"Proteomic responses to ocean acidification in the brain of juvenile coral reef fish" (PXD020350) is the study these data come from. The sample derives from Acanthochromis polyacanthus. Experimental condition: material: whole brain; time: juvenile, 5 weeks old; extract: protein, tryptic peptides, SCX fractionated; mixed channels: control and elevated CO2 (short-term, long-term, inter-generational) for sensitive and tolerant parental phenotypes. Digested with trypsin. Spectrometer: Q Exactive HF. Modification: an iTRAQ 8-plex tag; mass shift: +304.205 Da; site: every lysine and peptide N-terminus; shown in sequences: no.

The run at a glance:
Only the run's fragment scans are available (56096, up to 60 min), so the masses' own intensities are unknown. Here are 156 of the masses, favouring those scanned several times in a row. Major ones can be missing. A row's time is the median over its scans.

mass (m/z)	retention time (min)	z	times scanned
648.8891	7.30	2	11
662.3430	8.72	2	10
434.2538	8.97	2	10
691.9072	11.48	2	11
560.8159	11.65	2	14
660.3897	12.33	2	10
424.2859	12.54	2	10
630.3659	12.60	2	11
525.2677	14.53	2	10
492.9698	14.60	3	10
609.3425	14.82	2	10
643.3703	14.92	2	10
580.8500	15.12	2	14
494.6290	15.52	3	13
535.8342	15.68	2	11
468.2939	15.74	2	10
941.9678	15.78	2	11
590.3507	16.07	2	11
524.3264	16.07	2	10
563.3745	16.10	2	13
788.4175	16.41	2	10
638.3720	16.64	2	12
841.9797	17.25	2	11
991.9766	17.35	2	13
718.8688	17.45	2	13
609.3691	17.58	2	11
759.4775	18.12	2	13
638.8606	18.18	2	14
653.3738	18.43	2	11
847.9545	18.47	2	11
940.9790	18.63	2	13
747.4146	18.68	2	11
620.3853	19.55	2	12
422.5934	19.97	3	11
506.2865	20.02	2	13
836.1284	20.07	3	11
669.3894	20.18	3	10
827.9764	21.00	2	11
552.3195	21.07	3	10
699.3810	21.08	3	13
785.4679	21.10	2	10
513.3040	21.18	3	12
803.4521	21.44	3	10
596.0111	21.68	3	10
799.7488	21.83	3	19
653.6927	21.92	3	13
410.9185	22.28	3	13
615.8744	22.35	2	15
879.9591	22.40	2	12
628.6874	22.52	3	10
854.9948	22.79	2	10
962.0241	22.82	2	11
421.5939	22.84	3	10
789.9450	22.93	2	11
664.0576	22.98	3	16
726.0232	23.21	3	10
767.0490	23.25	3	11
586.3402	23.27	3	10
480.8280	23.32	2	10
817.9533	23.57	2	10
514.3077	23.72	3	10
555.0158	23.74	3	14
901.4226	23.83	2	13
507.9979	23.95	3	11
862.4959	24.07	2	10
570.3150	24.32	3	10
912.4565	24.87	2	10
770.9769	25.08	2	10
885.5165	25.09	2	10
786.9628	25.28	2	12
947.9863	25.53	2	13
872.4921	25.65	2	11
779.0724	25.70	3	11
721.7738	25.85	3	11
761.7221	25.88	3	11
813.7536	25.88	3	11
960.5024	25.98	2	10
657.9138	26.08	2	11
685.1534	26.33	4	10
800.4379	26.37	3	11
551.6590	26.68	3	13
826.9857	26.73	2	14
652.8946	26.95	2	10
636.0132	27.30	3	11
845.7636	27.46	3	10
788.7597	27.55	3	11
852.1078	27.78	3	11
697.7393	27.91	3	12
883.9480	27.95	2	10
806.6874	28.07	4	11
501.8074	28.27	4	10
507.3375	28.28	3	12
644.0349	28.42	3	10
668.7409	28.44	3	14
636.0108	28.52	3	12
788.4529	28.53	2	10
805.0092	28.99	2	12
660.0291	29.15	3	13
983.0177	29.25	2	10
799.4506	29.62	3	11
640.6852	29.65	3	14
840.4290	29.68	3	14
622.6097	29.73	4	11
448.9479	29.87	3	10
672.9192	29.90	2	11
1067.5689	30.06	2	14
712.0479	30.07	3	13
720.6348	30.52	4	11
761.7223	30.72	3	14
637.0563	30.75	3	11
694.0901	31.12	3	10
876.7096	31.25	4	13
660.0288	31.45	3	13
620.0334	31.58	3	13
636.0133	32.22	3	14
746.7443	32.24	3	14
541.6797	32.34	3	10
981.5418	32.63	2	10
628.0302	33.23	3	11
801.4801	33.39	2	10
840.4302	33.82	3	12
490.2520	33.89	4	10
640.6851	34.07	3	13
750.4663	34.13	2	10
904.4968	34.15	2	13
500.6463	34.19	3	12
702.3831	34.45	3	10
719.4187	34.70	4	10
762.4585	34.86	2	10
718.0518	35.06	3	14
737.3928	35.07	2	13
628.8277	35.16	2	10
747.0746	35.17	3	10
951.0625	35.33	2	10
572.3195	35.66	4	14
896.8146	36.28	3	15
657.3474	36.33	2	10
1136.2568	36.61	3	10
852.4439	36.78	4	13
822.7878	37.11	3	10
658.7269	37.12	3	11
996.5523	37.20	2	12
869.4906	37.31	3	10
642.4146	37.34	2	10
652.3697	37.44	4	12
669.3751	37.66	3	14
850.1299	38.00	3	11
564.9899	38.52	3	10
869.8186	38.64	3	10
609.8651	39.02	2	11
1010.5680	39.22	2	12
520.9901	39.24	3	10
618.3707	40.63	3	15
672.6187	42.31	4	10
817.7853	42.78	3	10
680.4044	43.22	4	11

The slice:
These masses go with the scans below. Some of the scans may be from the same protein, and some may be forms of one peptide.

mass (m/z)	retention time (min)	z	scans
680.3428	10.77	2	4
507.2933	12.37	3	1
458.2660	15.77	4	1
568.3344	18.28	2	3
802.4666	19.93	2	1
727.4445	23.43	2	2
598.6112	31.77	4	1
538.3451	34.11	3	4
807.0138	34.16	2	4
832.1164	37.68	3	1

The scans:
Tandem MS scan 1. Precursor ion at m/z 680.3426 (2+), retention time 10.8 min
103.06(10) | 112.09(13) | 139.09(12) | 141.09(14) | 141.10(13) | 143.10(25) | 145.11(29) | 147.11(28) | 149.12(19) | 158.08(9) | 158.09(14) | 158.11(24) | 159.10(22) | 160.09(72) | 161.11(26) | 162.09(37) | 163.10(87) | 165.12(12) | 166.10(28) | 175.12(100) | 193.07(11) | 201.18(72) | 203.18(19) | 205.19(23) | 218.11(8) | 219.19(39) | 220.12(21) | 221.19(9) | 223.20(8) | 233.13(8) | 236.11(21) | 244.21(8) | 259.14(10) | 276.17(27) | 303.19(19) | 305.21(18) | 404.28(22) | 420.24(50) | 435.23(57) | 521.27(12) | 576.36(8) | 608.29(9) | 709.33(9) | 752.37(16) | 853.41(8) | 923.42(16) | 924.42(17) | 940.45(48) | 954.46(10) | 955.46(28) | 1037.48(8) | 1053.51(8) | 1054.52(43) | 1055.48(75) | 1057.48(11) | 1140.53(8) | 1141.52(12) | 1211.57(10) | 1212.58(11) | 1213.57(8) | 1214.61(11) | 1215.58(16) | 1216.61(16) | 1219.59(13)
Fragment assignments: 175.12 [y1 +R], 276.17 [y2 +T], 752.37 [y7], 853.41 [y8 +T], 940.45 [y9 +S], 420.24 [b1 +D], 158.09 [y1-NH3], 259.14 [y2-NH3], 923.42 [y9-NH3], 112.09 [immonium R-NH3], 924.42 [y9-NH3 iso1]
Potential peptides: {"DSTGNSFATR": "confident"}
Protein: 40S ribosomal protein S4 (A0A3Q1EM41)

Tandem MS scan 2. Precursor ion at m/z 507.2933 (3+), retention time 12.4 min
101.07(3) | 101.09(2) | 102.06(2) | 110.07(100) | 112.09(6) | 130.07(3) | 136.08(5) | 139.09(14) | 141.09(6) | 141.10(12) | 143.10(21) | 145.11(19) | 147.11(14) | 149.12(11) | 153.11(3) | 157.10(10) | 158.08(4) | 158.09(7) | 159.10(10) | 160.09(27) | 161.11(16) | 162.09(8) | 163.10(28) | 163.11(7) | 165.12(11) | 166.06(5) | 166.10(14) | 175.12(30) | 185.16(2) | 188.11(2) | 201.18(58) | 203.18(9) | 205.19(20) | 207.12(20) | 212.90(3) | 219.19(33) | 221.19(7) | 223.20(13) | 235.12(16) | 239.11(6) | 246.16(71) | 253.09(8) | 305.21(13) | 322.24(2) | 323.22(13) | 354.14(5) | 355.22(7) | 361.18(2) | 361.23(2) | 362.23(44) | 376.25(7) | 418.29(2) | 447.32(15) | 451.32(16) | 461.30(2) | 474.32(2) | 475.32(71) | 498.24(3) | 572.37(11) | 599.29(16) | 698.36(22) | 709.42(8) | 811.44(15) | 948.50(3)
Fragment assignments: 175.12 [y1 +R], 246.16 [y2 +A], 361.18 [y3 +D], 498.24 [y4 +H], 599.29 [y5 +T], 698.36 [y6 +V], 811.44 [y7 +L], 948.50 [y8 +H], 362.23 [b1 +G], 475.32 [b2 +I], 572.37 [b3 +P], 709.42 [b4 +H], 355.22 [b4 2+], 461.30 [b6 2+ +LV], 158.09 [y1-NH3], 447.32 [a2], 207.12 [int. PH-CO], 235.12 [int. PH], 239.11 [int. TH], 253.09 [int. HD], 354.14 [int. THD], 110.07 [immonium H], 112.09 [immonium R-NH3], 305.21 [intact tag]
Potential peptides: {"GIPHLVTHDAR": "confident"}
Protein: 40S ribosomal protein S4 (A0A3Q1EM41)

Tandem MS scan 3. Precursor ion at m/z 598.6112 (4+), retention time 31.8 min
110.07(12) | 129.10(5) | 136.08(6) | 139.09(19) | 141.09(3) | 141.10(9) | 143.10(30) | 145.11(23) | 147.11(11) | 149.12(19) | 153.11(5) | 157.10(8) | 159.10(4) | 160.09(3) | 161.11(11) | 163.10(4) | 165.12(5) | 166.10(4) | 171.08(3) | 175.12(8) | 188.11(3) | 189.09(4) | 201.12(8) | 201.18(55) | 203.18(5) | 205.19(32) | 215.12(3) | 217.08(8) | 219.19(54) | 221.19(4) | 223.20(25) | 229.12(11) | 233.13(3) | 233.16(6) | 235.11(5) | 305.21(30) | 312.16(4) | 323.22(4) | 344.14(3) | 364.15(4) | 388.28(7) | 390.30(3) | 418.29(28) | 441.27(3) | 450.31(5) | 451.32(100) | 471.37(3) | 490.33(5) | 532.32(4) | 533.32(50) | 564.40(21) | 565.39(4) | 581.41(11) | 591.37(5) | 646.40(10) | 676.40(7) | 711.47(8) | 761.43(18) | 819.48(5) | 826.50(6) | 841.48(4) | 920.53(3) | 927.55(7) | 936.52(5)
Fragment assignments: 451.32 [y1 +K], 564.40 [y2 +I], 711.47 [y3 +F], 826.50 [y4 +D], 927.55 [y5 +T], 418.29 [b1 +I], 533.32 [b2 +D], 646.40 [b3 +L], 761.43 [b4 +D], 676.40 [b7 2+ +TGK], 390.30 [a1], 344.14 [int. DLD], 364.15 [int. TDF], 591.37 [int. TGK], 305.21 [intact tag]
Potential peptides: {"IDLDTGKITDFIK": "confident"}
Protein: 40S ribosomal protein S4 (A0A3Q1EM41)

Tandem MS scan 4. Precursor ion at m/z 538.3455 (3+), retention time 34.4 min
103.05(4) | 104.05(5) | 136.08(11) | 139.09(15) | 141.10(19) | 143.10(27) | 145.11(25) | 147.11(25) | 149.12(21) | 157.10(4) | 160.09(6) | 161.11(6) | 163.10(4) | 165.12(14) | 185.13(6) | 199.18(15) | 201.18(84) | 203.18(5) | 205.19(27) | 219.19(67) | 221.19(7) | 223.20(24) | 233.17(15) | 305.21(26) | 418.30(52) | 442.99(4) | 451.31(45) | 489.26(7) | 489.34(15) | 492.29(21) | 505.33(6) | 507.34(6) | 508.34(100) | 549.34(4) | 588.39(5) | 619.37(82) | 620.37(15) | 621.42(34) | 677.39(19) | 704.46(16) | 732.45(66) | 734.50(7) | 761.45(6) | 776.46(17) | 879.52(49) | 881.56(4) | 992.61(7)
Fragment assignments: 451.31 [y1 +K], 508.34 [y2 +G], 621.42 [y3 +I], 734.50 [y4 +I], 418.30 [b1 +L], 505.33 [b2 +S], 619.37 [b3 +N], 732.45 [b4 +I], 879.52 [b5 +F], 992.61 [b6 +I], 704.46 [a4], 305.21 [intact tag]
Potential peptides: {"LSNIFIIGK": "confident"}
Protein: 40S ribosomal protein S4 (A0A3Q1EM41)

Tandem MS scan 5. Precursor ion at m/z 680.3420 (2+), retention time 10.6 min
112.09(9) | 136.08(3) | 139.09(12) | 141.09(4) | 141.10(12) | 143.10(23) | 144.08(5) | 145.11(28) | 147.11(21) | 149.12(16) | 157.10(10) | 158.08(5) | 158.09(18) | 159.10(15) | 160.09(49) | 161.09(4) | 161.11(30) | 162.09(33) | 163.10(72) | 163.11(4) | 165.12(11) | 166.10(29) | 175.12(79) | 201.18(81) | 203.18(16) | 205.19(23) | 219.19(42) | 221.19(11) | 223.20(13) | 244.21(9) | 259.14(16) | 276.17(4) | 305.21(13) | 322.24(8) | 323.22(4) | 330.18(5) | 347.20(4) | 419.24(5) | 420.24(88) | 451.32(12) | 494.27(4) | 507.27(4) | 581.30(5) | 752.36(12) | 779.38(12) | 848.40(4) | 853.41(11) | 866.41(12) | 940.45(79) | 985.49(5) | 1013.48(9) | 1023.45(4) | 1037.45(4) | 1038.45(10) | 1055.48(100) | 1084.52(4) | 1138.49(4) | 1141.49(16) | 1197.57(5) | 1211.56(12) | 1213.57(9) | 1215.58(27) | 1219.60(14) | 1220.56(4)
Same precursor as scan 1 and at about the same time. Shared peaks include that scan's b1, y1, y2, y7, y8 and y9.
Fragment assignments: 175.12 [y1 +R], 276.17 [y2 +T], 347.20 [y3 +A], 494.27 [y4 +F], 581.30 [y5 +S], 752.36 [y7 +GN], 853.41 [y8 +T], 940.45 [y9 +S], 420.24 [b1 +D], 507.27 [b2 +S], 779.38 [b5 +TGN], 866.41 [b6 +S], 1013.48 [b7 +F], 1084.52 [b8 +A], 158.09 [y1-NH3], 259.14 [y2-NH3], 330.18 [y3-NH3], 848.40 [b6-H2O], 985.49 [a7], 112.09 [immonium R-NH3], 305.21 [intact tag]
Potential peptides: {"DSTGNSFATR": "confident"}
Protein: 40S ribosomal protein S4 (A0A3Q1EM41)

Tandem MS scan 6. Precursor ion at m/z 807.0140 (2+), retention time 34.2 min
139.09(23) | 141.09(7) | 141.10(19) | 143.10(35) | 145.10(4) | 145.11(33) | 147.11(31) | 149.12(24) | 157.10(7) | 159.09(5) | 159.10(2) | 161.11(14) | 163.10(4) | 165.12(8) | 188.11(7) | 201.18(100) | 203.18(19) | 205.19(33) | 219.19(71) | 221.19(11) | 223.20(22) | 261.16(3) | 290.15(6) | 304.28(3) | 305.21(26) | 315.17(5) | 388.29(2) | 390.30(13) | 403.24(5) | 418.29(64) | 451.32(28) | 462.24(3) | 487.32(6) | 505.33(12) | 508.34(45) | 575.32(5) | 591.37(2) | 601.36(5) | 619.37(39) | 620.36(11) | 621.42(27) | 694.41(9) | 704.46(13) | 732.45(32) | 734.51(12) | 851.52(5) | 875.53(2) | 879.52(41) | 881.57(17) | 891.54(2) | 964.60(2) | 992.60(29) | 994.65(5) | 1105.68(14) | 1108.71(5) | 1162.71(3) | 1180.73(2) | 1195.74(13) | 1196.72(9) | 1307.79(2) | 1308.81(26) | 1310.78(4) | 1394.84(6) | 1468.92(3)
Same neutral mass as scan 4, in a different charge state and at about the same time. Shared peaks include that scan's b3, b4, b5, b6, y1, y2, y3 and y4.
Fragment assignments: 451.32 [y1 +K], 508.34 [y2 +G], 621.42 [y3 +I], 734.51 [y4 +I], 881.57 [y5 +F], 994.65 [y6 +I], 1108.71 [y7 +N], 1195.74 [y8 +S], 418.29 [b1 +L], 505.33 [b2 +S], 619.37 [b3 +N], 732.45 [b4 +I], 879.52 [b5 +F], 992.60 [b6 +I], 1105.68 [b7 +I], 1162.71 [b8 +G], 487.32 [b2-H2O], 601.36 [b3-H2O], 390.30 [a1], 591.37 [a3], 704.46 [a4], 851.52 [a5], 315.17 [int. SNI], 462.24 [int. SNIF], 305.21 [intact tag]
Potential peptides: {"LSNIFIIGK": "confident"}
Protein: 40S ribosomal protein S4 (A0A3Q1EM41)

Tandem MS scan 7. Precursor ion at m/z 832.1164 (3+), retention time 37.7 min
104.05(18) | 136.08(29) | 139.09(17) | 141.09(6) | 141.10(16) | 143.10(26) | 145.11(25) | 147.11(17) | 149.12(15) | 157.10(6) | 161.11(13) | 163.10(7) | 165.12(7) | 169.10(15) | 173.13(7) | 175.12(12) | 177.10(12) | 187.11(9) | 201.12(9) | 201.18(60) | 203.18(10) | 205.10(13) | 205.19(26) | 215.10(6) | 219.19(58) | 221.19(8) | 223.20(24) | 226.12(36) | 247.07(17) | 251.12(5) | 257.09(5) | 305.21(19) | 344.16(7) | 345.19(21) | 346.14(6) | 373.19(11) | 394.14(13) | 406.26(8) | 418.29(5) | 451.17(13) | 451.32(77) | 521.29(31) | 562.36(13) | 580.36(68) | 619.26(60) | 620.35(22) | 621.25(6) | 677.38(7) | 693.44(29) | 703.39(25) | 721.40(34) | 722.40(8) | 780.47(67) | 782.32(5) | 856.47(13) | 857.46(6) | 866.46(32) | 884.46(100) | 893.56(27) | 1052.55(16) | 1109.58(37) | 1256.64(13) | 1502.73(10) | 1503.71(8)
Fragment assignments: 451.32 [y1 +K], 580.36 [y2 +E], 693.44 [y3 +I], 780.47 [y4 +S], 893.56 [y5 +I], 406.26 [b1 +T], 521.29 [b2 +D], 620.35 [b3 +V], 721.40 [b4 +T], 884.46 [b5 +Y], 1052.55 [b7 +PA], 1109.58 [b8 +G], 1256.64 [b9 +F], 703.39 [b4-H2O], 866.46 [b5-H2O], 856.47 [a5], 141.10 [int. PA-CO], 169.10 [int. PA], 173.13 [int. VT-CO], 177.10 [int. GF-CO], 187.11 [int. DV-CO], 201.12 [int. VT], 205.10 [int. GF], 215.10 [int. DV], 226.12 [int. PAG], 247.07 [int. MD], 346.14 [int. MDV], 373.19 [int. PAGF], 394.14 [int. FMD], 451.17 [int. GFMD], 619.26 [int. PAGFMD], 104.05 [immonium M], 136.08 [immonium Y], 305.21 [intact tag]
Potential peptides: {"TDVTYPAGFMDVISIEK": "confident"}
Protein: 40S ribosomal protein S4 (A0A3Q1EM41)

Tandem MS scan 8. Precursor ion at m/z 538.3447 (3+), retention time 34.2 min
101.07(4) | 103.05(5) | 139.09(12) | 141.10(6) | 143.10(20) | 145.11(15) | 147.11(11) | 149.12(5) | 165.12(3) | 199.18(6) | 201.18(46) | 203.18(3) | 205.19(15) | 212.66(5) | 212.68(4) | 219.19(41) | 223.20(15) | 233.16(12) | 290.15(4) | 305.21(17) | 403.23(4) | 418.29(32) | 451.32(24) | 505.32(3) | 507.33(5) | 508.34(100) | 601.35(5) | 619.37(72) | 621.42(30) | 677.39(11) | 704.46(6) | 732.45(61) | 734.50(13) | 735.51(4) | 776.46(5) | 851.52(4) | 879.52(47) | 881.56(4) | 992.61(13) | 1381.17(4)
Same neutral mass as scan 6, in a different charge state and at about the same time. Recurring here: scan 6's b3, b4, b5, b6, y1, y2, y3 and y4.
Fragment assignments: 451.32 [y1 +K], 508.34 [y2 +G], 621.42 [y3 +I], 734.50 [y4 +I], 418.29 [b1 +L], 505.32 [b2 +S], 619.37 [b3 +N], 732.45 [b4 +I], 879.52 [b5 +F], 992.61 [b6 +I], 601.35 [b3-H2O], 704.46 [a4], 851.52 [a5], 305.21 [intact tag]
Potential peptides: {"LSNIFIIGK": "confident"}
Protein: 40S ribosomal protein S4 (A0A3Q1EM41)

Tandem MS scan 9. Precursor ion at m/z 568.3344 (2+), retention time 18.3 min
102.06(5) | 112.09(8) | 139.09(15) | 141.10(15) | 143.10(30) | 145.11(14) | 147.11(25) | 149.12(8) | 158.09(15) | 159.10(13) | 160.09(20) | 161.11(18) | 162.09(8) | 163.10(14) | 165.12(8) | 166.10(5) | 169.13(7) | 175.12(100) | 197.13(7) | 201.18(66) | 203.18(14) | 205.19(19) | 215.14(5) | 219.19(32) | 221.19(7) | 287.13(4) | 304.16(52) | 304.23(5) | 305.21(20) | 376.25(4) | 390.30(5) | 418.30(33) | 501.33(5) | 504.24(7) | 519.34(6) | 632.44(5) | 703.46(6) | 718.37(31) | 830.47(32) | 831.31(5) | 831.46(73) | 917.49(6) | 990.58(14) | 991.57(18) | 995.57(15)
Fragment assignments: 175.12 [y1 +R], 304.16 [y2 +E], 504.24 [y4 +AE], 718.37 [y6 +TI], 418.30 [b1 +L], 519.34 [b2 +T], 632.44 [b3 +I], 703.46 [b4 +A], 158.09 [y1-NH3], 287.13 [y2-NH3], 501.33 [b2-H2O], 390.30 [a1], 102.06 [immonium E], 112.09 [immonium R-NH3], 305.21 [intact tag]
Potential peptides: {"LTIAEER": "confident"}
Protein: 40S ribosomal protein S4 (A0A3Q1EM41)

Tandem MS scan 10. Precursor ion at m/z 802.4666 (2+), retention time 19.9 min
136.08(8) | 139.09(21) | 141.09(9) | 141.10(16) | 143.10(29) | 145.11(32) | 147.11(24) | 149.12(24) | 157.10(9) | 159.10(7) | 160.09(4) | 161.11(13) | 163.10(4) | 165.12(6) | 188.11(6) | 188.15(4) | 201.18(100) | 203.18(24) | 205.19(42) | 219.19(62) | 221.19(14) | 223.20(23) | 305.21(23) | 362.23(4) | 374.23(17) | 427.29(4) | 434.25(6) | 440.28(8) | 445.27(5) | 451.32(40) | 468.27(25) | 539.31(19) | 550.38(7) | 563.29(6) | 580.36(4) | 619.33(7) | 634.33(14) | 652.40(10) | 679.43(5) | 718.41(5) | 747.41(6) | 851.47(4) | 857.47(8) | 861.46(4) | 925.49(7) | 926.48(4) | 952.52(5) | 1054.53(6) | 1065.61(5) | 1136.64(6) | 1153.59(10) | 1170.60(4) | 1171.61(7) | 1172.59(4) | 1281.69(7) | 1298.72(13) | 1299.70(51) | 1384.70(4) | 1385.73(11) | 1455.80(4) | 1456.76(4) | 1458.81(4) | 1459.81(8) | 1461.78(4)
Fragment assignments: 451.32 [y1 +K], 550.38 [y2 +V], 679.43 [y3 +E], 851.47 [y5 +GD], 952.52 [y6 +T], 1065.61 [y7 +L], 1136.64 [y8 +A], 468.27 [b1 +Y], 539.31 [b2 +A], 652.40 [b3 +L], 925.49 [b6 +TGD], 1054.53 [b7 +E], 1153.59 [b8 +V], 440.28 [a1], 136.08 [immonium Y], 305.21 [intact tag]
Potential peptides: {"YALTGDEVK": "probable"}
Protein: 40S ribosomal protein S4 (A0A3Q1EM41)

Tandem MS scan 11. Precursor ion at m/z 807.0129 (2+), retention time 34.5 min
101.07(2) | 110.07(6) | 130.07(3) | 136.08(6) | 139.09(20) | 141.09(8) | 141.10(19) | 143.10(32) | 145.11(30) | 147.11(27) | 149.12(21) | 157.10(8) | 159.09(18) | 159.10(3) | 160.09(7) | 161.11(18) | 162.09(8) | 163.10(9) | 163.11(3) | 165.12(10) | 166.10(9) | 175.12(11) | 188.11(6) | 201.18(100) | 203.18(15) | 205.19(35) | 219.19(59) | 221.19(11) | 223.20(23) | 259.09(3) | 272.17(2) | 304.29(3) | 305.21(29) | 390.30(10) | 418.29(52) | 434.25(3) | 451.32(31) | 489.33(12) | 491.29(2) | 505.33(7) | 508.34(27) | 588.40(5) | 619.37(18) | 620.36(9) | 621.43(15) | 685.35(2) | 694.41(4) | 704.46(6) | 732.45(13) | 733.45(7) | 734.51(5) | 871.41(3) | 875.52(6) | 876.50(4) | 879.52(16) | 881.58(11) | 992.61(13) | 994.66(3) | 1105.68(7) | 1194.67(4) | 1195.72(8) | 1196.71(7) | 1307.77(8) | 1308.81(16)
The same neutral mass as scan 8, in a different charge state and at about the same time. The peaks in common include that scan's b3, b4, b5, b6, y1, y2, y3 and y4.
Fragment assignments: 451.32 [y1 +K], 508.34 [y2 +G], 621.43 [y3 +I], 734.51 [y4 +I], 881.58 [y5 +F], 994.66 [y6 +I], 1195.72 [y8 +SN], 418.29 [b1 +L], 505.33 [b2 +S], 619.37 [b3 +N], 732.45 [b4 +I], 879.52 [b5 +F], 992.61 [b6 +I], 1105.68 [b7 +I], 390.30 [a1], 704.46 [a4], 305.21 [intact tag]
Potential peptides: {"LSNIFIIGK": "confident"}
Protein: 40S ribosomal protein S4 (A0A3Q1EM41)

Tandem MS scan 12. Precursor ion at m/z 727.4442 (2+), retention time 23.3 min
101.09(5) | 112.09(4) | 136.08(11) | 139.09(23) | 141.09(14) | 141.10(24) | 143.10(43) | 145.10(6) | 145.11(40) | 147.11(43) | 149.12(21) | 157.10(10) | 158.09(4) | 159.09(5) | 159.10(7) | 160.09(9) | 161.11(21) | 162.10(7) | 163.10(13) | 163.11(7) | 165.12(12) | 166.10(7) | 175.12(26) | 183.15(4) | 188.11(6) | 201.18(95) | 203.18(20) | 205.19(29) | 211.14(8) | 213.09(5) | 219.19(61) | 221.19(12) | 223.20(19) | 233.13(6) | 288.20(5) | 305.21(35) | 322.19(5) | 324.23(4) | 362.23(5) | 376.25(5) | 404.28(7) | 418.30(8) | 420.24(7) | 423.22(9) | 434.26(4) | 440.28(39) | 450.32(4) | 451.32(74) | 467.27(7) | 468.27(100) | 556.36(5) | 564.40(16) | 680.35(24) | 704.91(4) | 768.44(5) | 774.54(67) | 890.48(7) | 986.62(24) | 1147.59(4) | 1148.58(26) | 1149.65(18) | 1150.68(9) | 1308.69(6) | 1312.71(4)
Fragment assignments: 451.32 [y1 +K], 564.40 [y2 +I], 774.54 [y4 +PL], 986.62 [y6 +PD], 468.27 [b1 +Y], 680.35 [b3 +PD], 890.48 [b5 +PL], 440.28 [a1], 423.22 [int. PDPL], 136.08 [immonium Y], 305.21 [intact tag]
Potential peptides: {"YPDPLIK": "probable"}
Protein: 40S ribosomal protein S4 (A0A3Q1EM41)

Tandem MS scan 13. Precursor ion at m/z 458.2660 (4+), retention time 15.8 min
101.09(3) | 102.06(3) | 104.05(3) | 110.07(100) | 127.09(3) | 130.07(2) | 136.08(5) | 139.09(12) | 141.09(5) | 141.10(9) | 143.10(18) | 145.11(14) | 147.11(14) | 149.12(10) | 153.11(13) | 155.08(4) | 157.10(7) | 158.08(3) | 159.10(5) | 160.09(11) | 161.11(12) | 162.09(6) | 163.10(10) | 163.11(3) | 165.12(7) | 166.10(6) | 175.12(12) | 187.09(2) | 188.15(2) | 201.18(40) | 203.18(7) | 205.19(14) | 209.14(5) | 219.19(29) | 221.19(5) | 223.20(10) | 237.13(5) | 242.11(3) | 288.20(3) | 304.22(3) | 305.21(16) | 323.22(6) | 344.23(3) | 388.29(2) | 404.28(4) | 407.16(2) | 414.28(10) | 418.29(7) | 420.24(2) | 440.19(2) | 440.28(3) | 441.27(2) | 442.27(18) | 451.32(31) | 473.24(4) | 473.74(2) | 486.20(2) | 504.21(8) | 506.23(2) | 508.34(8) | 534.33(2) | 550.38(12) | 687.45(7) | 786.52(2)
Fragment assignments: 451.32 [y1 +K], 550.38 [y2 +V], 687.45 [y3 +H], 344.23 [y3 2+], 786.52 [y4 +V], 442.27 [b1 +H], 473.24 [b6 2+], 414.28 [a1], 242.11 [int. PGS], 504.21 [int. PGSFD], 110.07 [immonium H], 305.21 [intact tag]
Potential peptides: {"HPGSFDVVHVK": "confident"}
Protein: 40S ribosomal protein S4 (A0A3Q1EM41)

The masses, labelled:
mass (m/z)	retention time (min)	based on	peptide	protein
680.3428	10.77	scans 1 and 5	DSTGNSFATR	40S ribosomal protein S4 (A0A3Q1EM41)
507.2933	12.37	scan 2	GIPHLVTHDAR	40S ribosomal protein S4 (A0A3Q1EM41)
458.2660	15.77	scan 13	HPGSFDVVHVK	40S ribosomal protein S4 (A0A3Q1EM41)
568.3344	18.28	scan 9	LTIAEER	40S ribosomal protein S4 (A0A3Q1EM41)
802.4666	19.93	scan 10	YALTGDEVK	40S ribosomal protein S4 (A0A3Q1EM41)
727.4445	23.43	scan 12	YPDPLIK	40S ribosomal protein S4 (A0A3Q1EM41)
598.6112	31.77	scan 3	IDLDTGKITDFIK	40S ribosomal protein S4 (A0A3Q1EM41)
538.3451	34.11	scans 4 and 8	LSNIFIIGK	40S ribosomal protein S4 (A0A3Q1EM41)
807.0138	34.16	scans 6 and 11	LSNIFIIGK	40S ribosomal protein S4 (A0A3Q1EM41)
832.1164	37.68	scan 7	TDVTYPAGFMDVISIEK	40S ribosomal protein S4 (A0A3Q1EM41)

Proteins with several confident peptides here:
- Scans 1, 2, 3, 4, 5, 6, 7, 8, 9, 10, 11, 12 and 13: 9 peptides of 40S ribosomal protein S4 (A0A3Q1EM41). These scans cover residues 54-62, 78-94, 135-145, 149-155, 162-174, 201-230 and 246-252 of its 263 residues.